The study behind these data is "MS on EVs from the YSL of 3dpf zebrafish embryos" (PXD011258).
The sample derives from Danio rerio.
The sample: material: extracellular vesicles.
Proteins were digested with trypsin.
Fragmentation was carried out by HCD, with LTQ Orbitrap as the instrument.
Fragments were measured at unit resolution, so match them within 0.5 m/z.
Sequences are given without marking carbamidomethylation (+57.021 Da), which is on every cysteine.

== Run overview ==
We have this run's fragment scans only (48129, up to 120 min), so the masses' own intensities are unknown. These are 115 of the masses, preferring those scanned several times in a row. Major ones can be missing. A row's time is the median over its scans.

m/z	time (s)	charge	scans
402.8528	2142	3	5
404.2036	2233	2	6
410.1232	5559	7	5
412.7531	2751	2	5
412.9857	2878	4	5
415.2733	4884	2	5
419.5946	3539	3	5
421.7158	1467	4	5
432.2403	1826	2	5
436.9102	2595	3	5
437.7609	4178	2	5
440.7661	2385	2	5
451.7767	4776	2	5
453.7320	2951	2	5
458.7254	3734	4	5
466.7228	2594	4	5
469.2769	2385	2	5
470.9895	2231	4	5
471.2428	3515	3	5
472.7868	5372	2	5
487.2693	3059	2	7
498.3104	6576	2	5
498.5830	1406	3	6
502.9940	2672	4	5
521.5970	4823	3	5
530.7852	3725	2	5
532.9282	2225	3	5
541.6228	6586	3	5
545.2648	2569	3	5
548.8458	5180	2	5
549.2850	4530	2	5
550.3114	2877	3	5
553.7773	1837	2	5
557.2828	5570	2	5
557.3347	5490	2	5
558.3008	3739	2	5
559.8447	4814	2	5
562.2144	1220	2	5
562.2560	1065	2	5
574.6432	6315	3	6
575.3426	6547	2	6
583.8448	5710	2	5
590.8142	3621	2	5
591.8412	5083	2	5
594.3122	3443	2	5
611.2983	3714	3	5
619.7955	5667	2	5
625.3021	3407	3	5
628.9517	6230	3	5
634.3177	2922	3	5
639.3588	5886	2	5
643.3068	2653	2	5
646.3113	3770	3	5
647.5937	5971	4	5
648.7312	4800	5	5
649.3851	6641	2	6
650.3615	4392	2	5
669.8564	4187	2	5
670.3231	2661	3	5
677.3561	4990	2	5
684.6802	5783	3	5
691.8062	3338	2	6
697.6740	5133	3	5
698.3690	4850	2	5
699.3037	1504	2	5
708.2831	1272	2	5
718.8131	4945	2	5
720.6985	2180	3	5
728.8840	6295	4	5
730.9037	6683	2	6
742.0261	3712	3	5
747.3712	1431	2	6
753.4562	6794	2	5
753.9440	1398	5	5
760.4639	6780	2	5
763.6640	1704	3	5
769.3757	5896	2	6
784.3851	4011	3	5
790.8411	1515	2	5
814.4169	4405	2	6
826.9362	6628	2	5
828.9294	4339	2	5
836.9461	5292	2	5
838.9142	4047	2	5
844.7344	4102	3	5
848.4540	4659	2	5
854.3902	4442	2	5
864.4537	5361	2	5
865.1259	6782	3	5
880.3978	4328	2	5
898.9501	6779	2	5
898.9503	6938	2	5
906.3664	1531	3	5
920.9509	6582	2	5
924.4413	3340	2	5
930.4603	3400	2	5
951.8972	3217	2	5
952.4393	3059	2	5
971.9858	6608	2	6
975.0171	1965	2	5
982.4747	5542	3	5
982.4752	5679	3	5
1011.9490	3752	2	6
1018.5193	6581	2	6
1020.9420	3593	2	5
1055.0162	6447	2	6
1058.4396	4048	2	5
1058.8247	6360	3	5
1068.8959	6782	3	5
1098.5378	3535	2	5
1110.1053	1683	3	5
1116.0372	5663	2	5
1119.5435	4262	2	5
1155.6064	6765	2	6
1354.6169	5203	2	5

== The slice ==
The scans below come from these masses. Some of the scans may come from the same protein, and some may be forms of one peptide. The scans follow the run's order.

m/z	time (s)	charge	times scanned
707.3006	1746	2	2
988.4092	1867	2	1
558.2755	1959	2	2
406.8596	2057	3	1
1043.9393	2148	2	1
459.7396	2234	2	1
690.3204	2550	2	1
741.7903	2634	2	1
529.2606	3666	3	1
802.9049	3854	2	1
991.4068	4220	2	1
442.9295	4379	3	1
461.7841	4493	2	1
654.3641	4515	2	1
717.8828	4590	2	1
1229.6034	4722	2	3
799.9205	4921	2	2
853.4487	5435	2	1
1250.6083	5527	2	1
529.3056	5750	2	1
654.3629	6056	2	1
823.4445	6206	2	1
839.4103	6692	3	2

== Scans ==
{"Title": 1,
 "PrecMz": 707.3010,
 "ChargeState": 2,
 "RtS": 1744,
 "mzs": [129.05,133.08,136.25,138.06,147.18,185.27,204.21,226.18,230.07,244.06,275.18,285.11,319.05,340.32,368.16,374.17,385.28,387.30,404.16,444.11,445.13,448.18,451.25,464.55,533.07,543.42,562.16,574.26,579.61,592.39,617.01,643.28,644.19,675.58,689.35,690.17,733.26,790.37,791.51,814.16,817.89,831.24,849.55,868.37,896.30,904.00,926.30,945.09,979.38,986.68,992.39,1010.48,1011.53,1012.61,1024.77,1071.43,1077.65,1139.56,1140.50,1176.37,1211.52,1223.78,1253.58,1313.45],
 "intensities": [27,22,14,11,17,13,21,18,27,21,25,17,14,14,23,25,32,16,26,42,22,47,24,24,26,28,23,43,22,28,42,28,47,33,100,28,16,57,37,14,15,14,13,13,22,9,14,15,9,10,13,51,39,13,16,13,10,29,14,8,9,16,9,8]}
Fragment matches:
129.05: y1-18
133.08: a1
147.18: y1
204.21: y2
275.18: b2
319.05: y3
404.16: b3
444.11: b4-17
448.18: y4
689.35: y6
690.17: y6 isotope
790.37: y7
791.51: y7 isotope
1010.48: y9
1011.53: y9 isotope
1139.56: y10
1140.50: y10 isotope
1253.58: y11
Proposed peptides:
#1 CNEGYTLQEDGK [firm, 99%]

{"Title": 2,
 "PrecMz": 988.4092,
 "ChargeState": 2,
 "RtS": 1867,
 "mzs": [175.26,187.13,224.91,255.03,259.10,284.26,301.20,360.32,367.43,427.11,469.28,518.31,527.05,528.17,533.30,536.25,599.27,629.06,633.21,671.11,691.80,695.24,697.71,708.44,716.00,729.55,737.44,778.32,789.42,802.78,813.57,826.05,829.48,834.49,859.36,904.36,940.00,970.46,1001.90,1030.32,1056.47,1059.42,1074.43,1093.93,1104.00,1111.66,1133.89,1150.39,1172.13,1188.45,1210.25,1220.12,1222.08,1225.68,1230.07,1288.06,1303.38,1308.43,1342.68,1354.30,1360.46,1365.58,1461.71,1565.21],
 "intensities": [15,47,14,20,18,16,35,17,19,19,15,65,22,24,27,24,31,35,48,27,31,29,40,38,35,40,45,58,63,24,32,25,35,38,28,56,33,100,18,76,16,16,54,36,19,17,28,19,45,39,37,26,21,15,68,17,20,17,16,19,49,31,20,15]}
Fragment matches:
187.13: b2
301.20: b3
469.28: b5-18
518.31: y5
599.27: b6-17
633.21: y6
789.42: y8
904.36: y9
1056.47: y11-18
1074.43: y11
1188.45: y12
1303.38: y13
1342.68: y14-18
1360.46: y14
Proposed peptides:
#1 GENGEEGDNGLDGVDGEQGK [firm, 99%]

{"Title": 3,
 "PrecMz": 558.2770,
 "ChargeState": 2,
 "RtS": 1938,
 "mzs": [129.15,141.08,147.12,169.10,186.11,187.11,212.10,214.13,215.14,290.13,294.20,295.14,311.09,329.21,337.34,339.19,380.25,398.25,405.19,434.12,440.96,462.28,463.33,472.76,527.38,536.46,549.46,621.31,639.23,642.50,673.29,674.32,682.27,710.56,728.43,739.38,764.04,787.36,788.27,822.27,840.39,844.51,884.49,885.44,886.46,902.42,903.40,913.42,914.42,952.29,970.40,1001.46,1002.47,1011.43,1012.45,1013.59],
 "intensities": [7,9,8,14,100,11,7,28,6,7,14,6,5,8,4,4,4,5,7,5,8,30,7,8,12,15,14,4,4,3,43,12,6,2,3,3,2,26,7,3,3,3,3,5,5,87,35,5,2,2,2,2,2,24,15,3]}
Fragment matches:
129.15: y1-18
147.12: y1
186.11: a2
214.13: b2
294.20: y2
311.09: b3-18
329.21: b3
337.34: y6^2
462.28: y4
463.33: y4 isotope
549.46: parent-18^2
673.29: y6
674.32: y6 isotope
787.36: y7
788.27: y7 isotope
822.27: b8
884.49: y8-18
885.44: y8-17
902.42: y8
903.40: y8 isotope
1001.46: y9
Proposed peptides:
#1 NVDNPNPAFK [firm, 99%]

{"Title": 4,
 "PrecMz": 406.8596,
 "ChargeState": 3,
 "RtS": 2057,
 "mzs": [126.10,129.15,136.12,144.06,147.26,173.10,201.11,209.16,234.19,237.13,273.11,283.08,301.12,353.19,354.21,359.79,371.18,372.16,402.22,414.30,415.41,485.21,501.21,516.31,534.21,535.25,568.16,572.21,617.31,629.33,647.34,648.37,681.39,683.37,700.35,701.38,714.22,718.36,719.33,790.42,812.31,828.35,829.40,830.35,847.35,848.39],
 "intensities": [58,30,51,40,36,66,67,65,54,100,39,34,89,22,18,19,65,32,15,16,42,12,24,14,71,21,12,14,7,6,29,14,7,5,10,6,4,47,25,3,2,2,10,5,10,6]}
Fragment matches:
129.15: y1-18
136.12: imm(Y)
144.06: a1
147.26: y1
234.19: y2
273.11: a2
283.08: b2-18 or y7^3
301.12: b2
353.19: y3-18
359.79: y6^2
371.18: y3
501.21: b4
516.31: y4-18
534.21: y4
535.25: y4 isotope
572.21: b5
629.33: y5-18
647.34: y5
648.37: y5 isotope
700.35: y6-18
718.36: y6
719.33: y6 isotope
829.40: y7-18
847.35: y7
848.39: b7
Proposed peptides:
#1 [Acetyl]-EEAEALYHSK [fair, 80%]

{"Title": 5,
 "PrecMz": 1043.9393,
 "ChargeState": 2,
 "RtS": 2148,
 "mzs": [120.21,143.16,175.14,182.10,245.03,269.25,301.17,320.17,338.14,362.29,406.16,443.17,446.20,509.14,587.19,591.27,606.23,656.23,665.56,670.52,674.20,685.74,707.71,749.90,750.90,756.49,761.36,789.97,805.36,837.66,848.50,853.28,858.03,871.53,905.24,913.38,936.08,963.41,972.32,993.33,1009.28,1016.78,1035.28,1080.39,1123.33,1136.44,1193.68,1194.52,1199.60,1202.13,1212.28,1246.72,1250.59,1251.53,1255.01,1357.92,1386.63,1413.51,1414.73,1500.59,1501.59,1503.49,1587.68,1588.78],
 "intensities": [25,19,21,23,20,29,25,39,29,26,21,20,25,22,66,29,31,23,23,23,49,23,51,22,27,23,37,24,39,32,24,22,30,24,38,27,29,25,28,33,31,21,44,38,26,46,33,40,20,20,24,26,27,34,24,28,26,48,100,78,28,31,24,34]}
Fragment matches:
120.21: imm(F)
143.16: b2
182.10: y1
269.25: y2
338.14: y3-18
443.17: y4
587.19: y6
656.23: y7-18
674.20: y7
750.90: b18^2
761.36: b9
789.97: y18-18^2
905.24: b11
1035.28: parent-18^2
1136.44: b14
1250.59: b16
1413.51: b17
1500.59: b18
1501.59: b18 isotope
1587.68: b19
Proposed peptides:
#1 AAFGGSGGRGSSSGGGYSSGSSSY [firm, 99%]

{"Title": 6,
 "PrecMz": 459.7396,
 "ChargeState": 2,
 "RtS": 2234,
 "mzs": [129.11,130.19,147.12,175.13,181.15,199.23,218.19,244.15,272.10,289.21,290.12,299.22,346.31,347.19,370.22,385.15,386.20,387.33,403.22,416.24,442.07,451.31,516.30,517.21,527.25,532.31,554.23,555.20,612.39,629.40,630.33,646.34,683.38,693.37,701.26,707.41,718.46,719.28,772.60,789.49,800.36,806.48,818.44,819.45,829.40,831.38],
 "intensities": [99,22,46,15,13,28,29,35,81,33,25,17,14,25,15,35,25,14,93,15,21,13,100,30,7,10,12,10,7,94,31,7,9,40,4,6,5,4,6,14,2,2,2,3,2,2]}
Fragment matches:
129.11: y1-18
147.12: y1
218.19: y2
272.10: b2-18
289.21: y3
290.12: b2
385.15: b3-18
403.22: y4 or b3
516.30: y5
517.21: y5 isotope
629.40: y6
683.38: b6-18
701.26: b6
789.49: y7
Proposed peptides:
#1 ECLLNAAK [firm, 99%]

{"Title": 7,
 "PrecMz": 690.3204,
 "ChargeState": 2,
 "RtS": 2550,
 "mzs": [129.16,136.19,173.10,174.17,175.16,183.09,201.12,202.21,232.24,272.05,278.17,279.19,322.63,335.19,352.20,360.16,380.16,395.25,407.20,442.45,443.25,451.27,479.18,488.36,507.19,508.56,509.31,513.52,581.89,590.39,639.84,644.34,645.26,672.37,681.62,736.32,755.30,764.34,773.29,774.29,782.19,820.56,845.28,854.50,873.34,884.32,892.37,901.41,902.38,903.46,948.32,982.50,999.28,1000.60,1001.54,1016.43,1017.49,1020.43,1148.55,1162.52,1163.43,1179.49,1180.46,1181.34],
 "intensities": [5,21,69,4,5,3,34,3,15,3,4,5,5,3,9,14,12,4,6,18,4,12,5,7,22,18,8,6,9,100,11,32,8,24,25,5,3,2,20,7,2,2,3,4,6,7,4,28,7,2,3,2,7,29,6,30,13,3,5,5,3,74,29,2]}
Fragment matches:
173.10: a2
175.16: y1
183.09: b2-18
201.12: b2
272.05: b3
488.36: b5
507.19: y5
590.39: y11^2
681.62: parent-18^2
873.34: b8
892.37: y8
1162.52: y11-17
1163.43: y11-17 isotope
1179.49: y11
1180.46: y11 isotope
Proposed peptides:
#1 ISAESNDRAGGM[Oxidation]R [firm, 98%]

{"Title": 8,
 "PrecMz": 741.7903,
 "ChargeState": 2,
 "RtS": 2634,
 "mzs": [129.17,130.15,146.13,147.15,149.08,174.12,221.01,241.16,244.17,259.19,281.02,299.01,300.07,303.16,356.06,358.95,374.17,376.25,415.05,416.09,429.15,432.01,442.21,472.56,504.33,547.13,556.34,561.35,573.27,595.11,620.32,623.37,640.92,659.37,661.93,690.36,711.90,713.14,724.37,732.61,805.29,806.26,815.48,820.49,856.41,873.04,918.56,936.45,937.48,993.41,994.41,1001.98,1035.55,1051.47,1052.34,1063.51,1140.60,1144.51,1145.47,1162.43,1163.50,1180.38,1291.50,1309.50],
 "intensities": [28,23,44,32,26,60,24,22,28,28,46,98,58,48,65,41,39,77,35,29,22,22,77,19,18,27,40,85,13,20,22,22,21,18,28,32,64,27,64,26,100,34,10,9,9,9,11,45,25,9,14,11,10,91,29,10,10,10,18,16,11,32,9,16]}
Fragment matches:
129.17: y1-18
146.13: a1
147.15: y1
174.12: b1
303.16: b2
376.25: y3
504.33: y4
547.13: b4
561.35: y5
690.36: y6
805.29: y7
806.26: y7 isotope
936.45: y8
937.48: y8 isotope
1051.47: y9
1052.34: y9 isotope
1180.38: y10
1291.50: y11-18
1309.50: y11
Proposed peptides:
#1 [Acetyl]-MEEDMDEGQTQK [firm, 99%]

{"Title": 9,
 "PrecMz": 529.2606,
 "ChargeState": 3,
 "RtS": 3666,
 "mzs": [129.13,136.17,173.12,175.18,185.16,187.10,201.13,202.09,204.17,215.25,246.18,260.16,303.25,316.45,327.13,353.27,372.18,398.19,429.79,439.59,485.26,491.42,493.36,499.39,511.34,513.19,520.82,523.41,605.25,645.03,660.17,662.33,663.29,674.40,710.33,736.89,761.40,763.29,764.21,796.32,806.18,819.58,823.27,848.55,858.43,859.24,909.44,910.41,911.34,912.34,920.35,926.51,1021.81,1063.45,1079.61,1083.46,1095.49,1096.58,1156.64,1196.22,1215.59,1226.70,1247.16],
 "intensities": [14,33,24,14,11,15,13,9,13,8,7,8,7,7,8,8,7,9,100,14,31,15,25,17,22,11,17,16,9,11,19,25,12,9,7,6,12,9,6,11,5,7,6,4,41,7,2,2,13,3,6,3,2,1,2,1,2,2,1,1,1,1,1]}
Fragment matches:
129.13: y1-18
136.17: imm(Y)
187.10: y2-17
204.17: y2
246.18: y5^2
372.18: a3
485.26: a4
491.42: b8^2
513.19: b4
523.41: parent-18^3
605.25: y6
660.17: b5
662.33: y7 or y12^2
763.29: y8
764.21: y8 isotope
823.27: b6
926.51: y9
1095.49: b9
1096.58: b9 isotope
Proposed peptides:
#1 FDHIFYTGNSTVGK [firm, 99%]

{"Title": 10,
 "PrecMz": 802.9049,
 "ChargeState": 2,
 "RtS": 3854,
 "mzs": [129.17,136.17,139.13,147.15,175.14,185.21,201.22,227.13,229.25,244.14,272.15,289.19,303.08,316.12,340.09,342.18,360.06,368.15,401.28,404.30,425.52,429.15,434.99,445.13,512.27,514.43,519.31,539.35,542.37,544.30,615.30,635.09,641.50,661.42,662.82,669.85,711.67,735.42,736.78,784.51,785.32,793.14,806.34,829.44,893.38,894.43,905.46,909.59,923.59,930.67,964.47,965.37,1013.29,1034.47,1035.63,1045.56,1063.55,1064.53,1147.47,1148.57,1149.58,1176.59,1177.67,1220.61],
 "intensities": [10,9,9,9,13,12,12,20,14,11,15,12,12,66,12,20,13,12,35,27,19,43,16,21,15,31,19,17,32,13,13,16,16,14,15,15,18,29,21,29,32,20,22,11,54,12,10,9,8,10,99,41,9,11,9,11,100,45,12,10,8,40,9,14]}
Fragment matches:
129.17: y1-18
147.15: y1
201.22: b2
316.12: b3
401.28: a4
404.30: y4
429.15: b4
519.31: y5
542.37: b5
641.50: b6
735.42: y7
806.34: y8
893.38: y9
894.43: y9 isotope
964.47: y10
965.37: y10 isotope
1045.56: y11-18
1063.55: y11
1064.53: y11 isotope
1176.59: y12
1177.67: y12 isotope
Proposed peptides:
#1 AEDLLVASASEDGTVK [firm, 99%]

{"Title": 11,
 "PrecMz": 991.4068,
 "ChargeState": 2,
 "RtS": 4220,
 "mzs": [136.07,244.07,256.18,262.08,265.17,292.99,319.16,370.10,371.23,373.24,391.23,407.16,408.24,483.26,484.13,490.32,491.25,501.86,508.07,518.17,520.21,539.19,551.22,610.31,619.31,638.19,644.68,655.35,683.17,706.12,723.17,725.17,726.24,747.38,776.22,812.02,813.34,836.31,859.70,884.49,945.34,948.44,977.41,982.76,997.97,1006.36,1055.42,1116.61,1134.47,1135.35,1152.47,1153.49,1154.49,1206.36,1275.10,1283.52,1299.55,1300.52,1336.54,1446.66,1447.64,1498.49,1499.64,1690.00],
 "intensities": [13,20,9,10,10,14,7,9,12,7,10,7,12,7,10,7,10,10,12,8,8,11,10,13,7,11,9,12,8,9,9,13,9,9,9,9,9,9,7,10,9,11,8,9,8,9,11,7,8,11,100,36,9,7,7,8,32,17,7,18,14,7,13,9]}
Fragment matches:
244.07: y2-18
262.08: y2
265.17: a2
292.99: b2
407.16: y3-18
408.24: b3 or y3-17
518.17: b5-18
539.19: y4
610.31: y5
655.35: a6
683.17: b6
725.17: y6
813.34: b7-17
836.31: y7-18 or y15-18^2
1055.42: y9
1134.47: y10-18
1135.35: y10-17
1152.47: y10
1153.49: y10 isotope
1299.55: y11
1300.52: y11 isotope
1446.66: y12
1447.64: y12 isotope
1499.64: y13-18
Proposed peptides:
#1 YEDGAFFPNSEDANYDK [firm, 99%]

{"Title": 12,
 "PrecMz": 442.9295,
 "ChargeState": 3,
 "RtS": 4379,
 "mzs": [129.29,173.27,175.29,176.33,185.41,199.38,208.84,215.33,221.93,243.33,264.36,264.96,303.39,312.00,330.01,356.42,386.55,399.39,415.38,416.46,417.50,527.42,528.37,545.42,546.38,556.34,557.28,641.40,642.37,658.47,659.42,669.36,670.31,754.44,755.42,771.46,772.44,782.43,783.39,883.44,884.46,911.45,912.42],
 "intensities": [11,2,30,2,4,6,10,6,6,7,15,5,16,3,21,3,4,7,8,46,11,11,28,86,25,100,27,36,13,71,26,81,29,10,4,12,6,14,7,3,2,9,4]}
Fragment matches:
129.29: b2^2
175.29: y1
208.84: y3^2
330.01: y5^2
386.55: y6^2
416.46: y3
417.50: y3 isotope
556.34: b5
557.28: b5 isotope
658.47: y5
659.42: y5 isotope
669.36: b6
670.31: b6 isotope
754.44: y6-17
755.42: y6-17 isotope
771.46: y6
772.44: y6 isotope
911.45: b8
912.42: b8 isotope
Proposed peptides:
#1 QKIADLEIQIR [tentative, 55%]
#2 QKIADLIEQIR [tentative, 45%]
The order of two neighbouring residues is in doubt.

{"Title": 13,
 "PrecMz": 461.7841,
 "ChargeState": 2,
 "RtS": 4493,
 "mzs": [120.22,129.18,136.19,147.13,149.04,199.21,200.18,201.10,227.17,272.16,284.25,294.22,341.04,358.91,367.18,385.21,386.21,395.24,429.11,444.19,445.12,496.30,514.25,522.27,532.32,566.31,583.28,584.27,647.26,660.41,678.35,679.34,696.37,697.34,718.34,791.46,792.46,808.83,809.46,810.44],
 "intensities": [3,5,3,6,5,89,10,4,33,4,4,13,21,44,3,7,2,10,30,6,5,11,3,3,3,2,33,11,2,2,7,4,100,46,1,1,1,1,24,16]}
Fragment matches:
120.22: imm(F)
129.18: y1-18
147.13: y1
199.21: a2
227.17: b2
294.22: y2
395.24: y3
496.30: y4
566.31: y5-17
583.28: y5
584.27: y5 isotope
678.35: y6-18
696.37: y6
697.34: y6 isotope
791.46: y7-18
792.46: y7-17
809.46: y7
Proposed peptides:
#1 LLLSTTFK [firm, 99%]

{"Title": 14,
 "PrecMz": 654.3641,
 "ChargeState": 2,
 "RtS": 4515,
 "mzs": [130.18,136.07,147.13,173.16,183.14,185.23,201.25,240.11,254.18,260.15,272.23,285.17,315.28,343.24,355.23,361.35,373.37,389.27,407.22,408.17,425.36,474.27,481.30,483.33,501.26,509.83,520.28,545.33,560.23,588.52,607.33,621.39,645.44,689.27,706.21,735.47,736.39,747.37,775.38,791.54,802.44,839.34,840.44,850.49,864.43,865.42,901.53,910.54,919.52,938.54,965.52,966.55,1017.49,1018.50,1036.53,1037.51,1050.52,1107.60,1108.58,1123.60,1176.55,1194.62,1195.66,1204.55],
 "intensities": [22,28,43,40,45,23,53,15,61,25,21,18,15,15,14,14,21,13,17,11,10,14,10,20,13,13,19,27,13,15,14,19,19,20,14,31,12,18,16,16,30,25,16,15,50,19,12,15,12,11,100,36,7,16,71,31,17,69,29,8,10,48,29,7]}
Fragment matches:
130.18: y1-17
136.07: imm(Y)
147.13: y1
173.16: a2
183.14: b2-18
201.25: b2
254.18: b3-18
272.23: b3
315.28: a4
343.24: b4
483.33: y8^2
645.44: parent-18^2
864.43: b8
865.42: b8 isotope
965.52: y8
966.55: y8 isotope
1036.53: y9
1037.51: y9 isotope
1107.60: y10
1108.58: y10 isotope
Proposed peptides:
#1 EAAAEYTKLLAK [good, 95%]

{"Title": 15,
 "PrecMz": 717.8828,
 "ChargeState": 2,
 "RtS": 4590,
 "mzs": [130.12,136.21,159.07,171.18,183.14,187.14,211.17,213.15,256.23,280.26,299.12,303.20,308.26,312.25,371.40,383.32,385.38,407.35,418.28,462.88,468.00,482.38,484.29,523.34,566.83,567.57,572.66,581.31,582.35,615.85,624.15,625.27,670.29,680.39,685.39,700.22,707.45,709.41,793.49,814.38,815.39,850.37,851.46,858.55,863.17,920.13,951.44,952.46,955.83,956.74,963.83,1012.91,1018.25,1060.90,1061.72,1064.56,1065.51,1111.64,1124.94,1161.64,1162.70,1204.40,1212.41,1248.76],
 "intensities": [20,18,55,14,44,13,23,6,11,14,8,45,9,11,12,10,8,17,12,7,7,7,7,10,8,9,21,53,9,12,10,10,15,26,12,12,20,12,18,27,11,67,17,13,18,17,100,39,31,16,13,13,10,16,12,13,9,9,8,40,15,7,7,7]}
Fragment matches:
136.21: imm(Y)
159.07: a2
187.14: b2
256.23: b3-18
303.20: y2
418.28: y3
484.29: b5
581.31: y4
582.35: y4 isotope
680.39: y5
793.49: y6
850.37: y7
851.46: y7 isotope
951.44: y8
952.46: y8 isotope
1064.56: y9
1065.51: y9 isotope
1161.64: y10
1162.70: y10 isotope
1248.76: y11
Proposed peptides:
#1 VSSPITGLVYDQR [firm, 99%]

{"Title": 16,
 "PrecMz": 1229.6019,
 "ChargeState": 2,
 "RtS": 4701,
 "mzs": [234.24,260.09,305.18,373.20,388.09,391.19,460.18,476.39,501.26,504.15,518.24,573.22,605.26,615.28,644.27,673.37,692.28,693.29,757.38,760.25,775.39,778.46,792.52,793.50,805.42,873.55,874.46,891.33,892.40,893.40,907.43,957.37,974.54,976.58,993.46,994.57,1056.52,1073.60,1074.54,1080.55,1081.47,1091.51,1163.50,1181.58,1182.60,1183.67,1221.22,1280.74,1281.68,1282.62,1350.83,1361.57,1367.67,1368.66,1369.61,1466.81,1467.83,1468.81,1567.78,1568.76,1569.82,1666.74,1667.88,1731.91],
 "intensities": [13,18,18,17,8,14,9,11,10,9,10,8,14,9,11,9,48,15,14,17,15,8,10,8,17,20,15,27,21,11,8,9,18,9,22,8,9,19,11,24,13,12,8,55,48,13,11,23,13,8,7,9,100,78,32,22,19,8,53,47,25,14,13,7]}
Fragment matches:
234.24: y2
305.18: y3
373.20: b4-18
391.19: b4
501.26: y5-17
504.15: b5
518.24: y5
573.22: b6-18
605.26: y6
692.28: y7
693.29: y7 isotope
775.39: b8-17 or y16-18^2
805.42: y8
891.33: b9
974.54: b10-18
993.46: y10
994.57: y10 isotope
1073.60: b11-18
1080.55: y11
1081.47: y11 isotope
1091.51: b11
1163.50: y12-18
1181.58: y12
1182.60: y12 isotope
1280.74: y13
1281.68: y13 isotope
1350.83: y14-17
1361.57: b14-17
1367.67: y14
1368.66: y14 isotope
1466.81: y15
1467.83: y15 isotope
1567.78: y16
1568.76: y16 isotope
1666.74: y17
1667.88: y17 isotope
Proposed peptides:
#1 MSGDLSSNVTVSVTSSTISSNVASK [firm, 99%]

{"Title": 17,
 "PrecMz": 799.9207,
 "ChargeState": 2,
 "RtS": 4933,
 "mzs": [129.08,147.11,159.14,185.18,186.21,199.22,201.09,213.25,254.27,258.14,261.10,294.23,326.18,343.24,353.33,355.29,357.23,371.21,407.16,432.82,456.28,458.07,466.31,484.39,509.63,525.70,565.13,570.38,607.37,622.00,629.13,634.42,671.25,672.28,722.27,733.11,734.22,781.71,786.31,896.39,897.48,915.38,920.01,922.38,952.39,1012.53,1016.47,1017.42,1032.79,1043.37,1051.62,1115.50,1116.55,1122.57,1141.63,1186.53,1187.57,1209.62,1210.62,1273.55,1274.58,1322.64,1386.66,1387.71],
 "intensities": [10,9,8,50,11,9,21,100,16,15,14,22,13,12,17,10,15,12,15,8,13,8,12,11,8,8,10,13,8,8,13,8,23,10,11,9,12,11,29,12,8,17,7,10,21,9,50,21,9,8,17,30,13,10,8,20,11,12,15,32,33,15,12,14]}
Fragment matches: -
Proposed peptides: no confident match

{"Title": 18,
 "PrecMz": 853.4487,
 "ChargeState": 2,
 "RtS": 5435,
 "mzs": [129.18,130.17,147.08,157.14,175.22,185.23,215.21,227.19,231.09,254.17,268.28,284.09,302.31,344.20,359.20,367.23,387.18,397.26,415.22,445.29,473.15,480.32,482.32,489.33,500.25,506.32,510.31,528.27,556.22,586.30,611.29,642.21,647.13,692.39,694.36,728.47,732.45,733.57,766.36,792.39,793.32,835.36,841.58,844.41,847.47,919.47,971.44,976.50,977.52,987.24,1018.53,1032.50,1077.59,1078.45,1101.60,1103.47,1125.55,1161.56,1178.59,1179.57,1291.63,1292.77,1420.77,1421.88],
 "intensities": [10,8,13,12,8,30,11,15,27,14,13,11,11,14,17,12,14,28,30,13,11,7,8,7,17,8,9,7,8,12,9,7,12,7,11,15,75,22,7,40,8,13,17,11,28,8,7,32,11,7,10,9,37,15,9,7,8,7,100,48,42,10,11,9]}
Fragment matches:
129.18: y1-18
147.08: y1
157.14: a2
185.23: b2
268.28: b3-18
359.20: y3
387.18: a4
397.26: b4-18
415.22: b4
489.33: y4-17
500.25: a5
506.32: y4
510.31: b5-18
528.27: b5
611.29: b6-18
732.45: y6
733.57: y6 isotope
844.41: parent-18^2
847.47: y7
976.50: y8
977.52: y8 isotope
1077.59: y9
1078.45: y9 isotope
1161.56: y10-17
1178.59: y10
1179.57: y10 isotope
1291.63: y11
1292.77: y11 isotope
1420.77: y12
1421.88: y12 isotope
Proposed peptides:
#1 LATEITTEDPEFVLK [firm, 99%]

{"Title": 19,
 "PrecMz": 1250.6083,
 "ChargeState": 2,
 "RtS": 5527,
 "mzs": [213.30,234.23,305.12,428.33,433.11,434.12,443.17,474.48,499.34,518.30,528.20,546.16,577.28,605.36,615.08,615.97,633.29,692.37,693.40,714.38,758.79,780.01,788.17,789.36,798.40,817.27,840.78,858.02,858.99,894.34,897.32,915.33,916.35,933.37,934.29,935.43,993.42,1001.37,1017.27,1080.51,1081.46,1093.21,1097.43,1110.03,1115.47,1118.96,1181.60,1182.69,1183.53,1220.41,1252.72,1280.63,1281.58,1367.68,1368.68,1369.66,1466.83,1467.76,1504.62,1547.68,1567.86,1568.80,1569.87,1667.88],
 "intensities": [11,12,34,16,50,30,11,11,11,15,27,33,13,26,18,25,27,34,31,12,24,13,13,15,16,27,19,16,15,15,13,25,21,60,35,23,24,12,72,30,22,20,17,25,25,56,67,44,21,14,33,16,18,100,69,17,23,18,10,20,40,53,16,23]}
Fragment matches: -
Proposed peptides: no confident match

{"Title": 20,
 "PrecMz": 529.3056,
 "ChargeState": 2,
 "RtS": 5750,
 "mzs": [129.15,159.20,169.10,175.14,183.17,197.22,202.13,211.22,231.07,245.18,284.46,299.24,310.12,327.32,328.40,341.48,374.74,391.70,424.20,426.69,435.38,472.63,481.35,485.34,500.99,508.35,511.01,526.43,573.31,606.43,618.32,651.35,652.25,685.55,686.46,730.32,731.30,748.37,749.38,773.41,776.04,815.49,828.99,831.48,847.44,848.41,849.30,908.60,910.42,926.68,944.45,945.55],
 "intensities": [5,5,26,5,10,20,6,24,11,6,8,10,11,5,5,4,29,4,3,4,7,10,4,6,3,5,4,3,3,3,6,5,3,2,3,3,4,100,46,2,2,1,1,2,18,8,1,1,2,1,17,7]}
Fragment matches:
175.14: y1
183.17: a2
211.22: b2
310.12: b3
374.74: y6^2
424.20: y7^2
435.38: y3
472.63: y8^2
508.35: b5
651.35: y5
652.25: y5 isotope
730.32: y6-18
731.30: y6-17
748.37: y6
749.38: y6 isotope
847.44: y7
848.41: y7 isotope
944.45: y8
945.55: y8 isotope
Proposed peptides:
#1 IPVPTDLFR [firm, 99%]

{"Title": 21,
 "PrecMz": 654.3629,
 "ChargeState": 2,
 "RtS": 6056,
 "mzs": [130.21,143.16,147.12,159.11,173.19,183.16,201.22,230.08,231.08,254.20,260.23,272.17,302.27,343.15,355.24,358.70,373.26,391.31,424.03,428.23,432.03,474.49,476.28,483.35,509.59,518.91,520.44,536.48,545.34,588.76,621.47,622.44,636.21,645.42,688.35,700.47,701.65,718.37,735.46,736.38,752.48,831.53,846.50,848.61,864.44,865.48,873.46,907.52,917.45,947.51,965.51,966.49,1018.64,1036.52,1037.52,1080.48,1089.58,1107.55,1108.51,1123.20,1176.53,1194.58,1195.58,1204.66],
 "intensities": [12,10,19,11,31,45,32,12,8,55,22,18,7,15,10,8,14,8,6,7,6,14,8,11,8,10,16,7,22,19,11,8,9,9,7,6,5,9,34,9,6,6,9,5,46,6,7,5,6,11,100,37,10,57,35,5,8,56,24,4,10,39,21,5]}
The same precursor as scan 14, but 26 min later. The peaks in common include scan 14's b3, b4, b8, y1, y8, y8^2, y9 and y10.
Fragment matches:
130.21: y1-17
147.12: y1
173.19: a2
183.16: b2-18
201.22: b2
254.20: b3-18
272.17: b3
343.15: b4
474.49: y8-18^2
483.35: y8^2
518.91: y9^2
645.42: parent-18^2
718.37: b7-18
846.50: b8-18
864.44: b8
865.48: b8 isotope
947.51: y8-18
965.51: y8
966.49: y8 isotope
1018.64: y9-18
1036.52: y9
1037.52: y9 isotope
1089.58: y10-18
1107.55: y10
1108.51: y10 isotope
Proposed peptides:
#1 EAAAEYTKLLAK [good, 95%]

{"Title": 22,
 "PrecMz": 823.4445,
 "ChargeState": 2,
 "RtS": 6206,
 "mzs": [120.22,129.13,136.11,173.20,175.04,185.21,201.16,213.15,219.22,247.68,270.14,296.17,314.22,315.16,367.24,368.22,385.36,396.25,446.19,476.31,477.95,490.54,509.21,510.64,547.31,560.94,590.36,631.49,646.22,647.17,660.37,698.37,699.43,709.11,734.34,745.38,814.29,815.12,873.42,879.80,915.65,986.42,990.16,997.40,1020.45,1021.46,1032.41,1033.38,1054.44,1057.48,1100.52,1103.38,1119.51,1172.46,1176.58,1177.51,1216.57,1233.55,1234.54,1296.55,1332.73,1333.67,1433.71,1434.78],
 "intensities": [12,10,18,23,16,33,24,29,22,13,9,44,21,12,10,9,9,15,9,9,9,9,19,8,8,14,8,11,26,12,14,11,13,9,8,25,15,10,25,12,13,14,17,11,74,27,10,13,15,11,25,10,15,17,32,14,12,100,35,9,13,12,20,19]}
Fragment matches:
175.04: y1
185.21: a2
213.15: b2
296.17: b3-18
314.22: b3
385.36: a4
509.21: b6-18
646.22: y5
647.17: y5 isotope
745.38: y6
814.29: parent-18^2
873.42: y7
1020.45: y8
1021.46: y8 isotope
1057.48: b11
1119.51: y9
1176.58: y10
1177.51: y10 isotope
1216.57: y11-17
1233.55: y11
1234.54: y11 isotope
1332.73: y12
1333.67: y12 isotope
1433.71: y13
1434.78: y13 isotope
Proposed peptides:
#1 LVTVGGVFQVGNWNR [firm, 99%]

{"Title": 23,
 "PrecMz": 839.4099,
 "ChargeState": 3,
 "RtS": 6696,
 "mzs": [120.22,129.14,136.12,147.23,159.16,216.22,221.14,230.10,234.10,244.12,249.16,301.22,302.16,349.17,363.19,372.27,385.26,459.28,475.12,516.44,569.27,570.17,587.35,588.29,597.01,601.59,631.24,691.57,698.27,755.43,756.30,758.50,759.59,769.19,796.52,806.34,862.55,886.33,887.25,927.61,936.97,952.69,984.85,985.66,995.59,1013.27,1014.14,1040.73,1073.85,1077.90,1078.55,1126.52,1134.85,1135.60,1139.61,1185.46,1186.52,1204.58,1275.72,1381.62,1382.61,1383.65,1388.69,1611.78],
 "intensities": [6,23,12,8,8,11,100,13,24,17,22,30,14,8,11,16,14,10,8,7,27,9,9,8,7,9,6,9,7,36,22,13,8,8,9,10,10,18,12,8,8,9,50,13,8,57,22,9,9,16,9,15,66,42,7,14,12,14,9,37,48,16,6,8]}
Fragment matches:
120.22: imm(F)
129.14: y1-18
136.12: imm(Y)
147.23: y1
159.16: imm(W)
216.22: y2-18
221.14: a2
234.10: y2
249.16: b2
349.17: y3
363.19: b3
475.12: b4-17
569.27: y5
570.17: y5 isotope
691.57: y12^2
755.43: y6 or y13^2
862.55: y15^2
886.33: y7
887.25: y7 isotope
984.85: y17^2
1013.27: y18^2
1077.90: y19^2
1134.85: y20^2
1135.60: b10
1185.46: y10 or b21^2
1381.62: y12
1388.69: b13
Proposed peptides:
#1 TFNEGPFLTKPVGELMWGYDSK [firm, 99%]

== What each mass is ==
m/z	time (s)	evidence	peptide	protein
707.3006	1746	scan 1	CNEGYTLQEDGK	matn4
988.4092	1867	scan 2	GENGEEGDNGLDGVDGEQGK	col6a4a
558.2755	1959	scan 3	NVDNPNPAFK	galnt7
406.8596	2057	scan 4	[Acetyl]-EEAEALYHSK (uncertain)	KRT2 of Homo sapiens (or a close relative), a contaminant, if the peptide is right
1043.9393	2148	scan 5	AAFGGSGGRGSSSGGGYSSGSSSY	KRT2 of Homo sapiens (or a close relative), a contaminant
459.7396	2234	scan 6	ECLLNAAK	tcp1
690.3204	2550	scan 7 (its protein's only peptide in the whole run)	ISAESNDRAGGM[Oxidation]R	zufsp (rests on one peptide)
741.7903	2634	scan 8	[Acetyl]-MEEDMDEGQTQK	gpm6aa
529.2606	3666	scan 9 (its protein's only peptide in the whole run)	FDHIFYTGNSTVGK	aldh3a2a (rests on one peptide)
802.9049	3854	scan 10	AEDLLVASASEDGTVK	tep1
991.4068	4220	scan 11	YEDGAFFPNSEDANYDK	hdac6
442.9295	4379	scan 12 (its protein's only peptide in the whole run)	QKIADLEIQIR (uncertain)	evi5l, if the peptide is right (rests on one peptide)
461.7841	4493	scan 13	LLLSTTFK	scarb1
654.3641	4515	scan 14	EAAAEYTKLLAK	rps6
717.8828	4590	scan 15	VSSPITGLVYDQR	hdac6
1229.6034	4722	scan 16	MSGDLSSNVTVSVTSSTISSNVASK	KRT2 of Homo sapiens (or a close relative), a contaminant
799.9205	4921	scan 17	unknown	-
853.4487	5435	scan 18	LATEITTEDPEFVLK	tep1
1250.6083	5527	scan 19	unknown	-
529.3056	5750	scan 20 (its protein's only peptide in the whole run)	IPVPTDLFR	fbln1 (or a close relative) (rests on one peptide)
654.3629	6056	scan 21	EAAAEYTKLLAK	rps6
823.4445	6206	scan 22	LVTVGGVFQVGNWNR	dao.1
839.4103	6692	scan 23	TFNEGPFLTKPVGELMWGYDSK	scarb1

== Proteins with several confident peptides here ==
- Scans 5 and 16: 2 peptides of Keratin, type II cytoskeletal 2 epidermal (KRT2, P35908, Homo sapiens), a common contaminant. These scans cover residues 491-539 of its 639 residues. Scan 4 may belong here too.
- Scans 10 and 18: 2 peptides of Telomerase protein component 1 (tep1, A0A8M3AXG0). These scans cover residues 273-287 and 2214-2229 of its 2677 residues.
- Scans 11 and 15: 2 peptides of Protein deacetylase HDAC6 (hdac6, F8W4B7). These scans cover residues 439-451 and 637-653 of its 1081 residues.
- Scans 13 and 23: 2 peptides of Scavenger receptor class B member 1 (scarb1, A0A8M6Z8R4). These scans cover residues 155-184 of its 511 residues.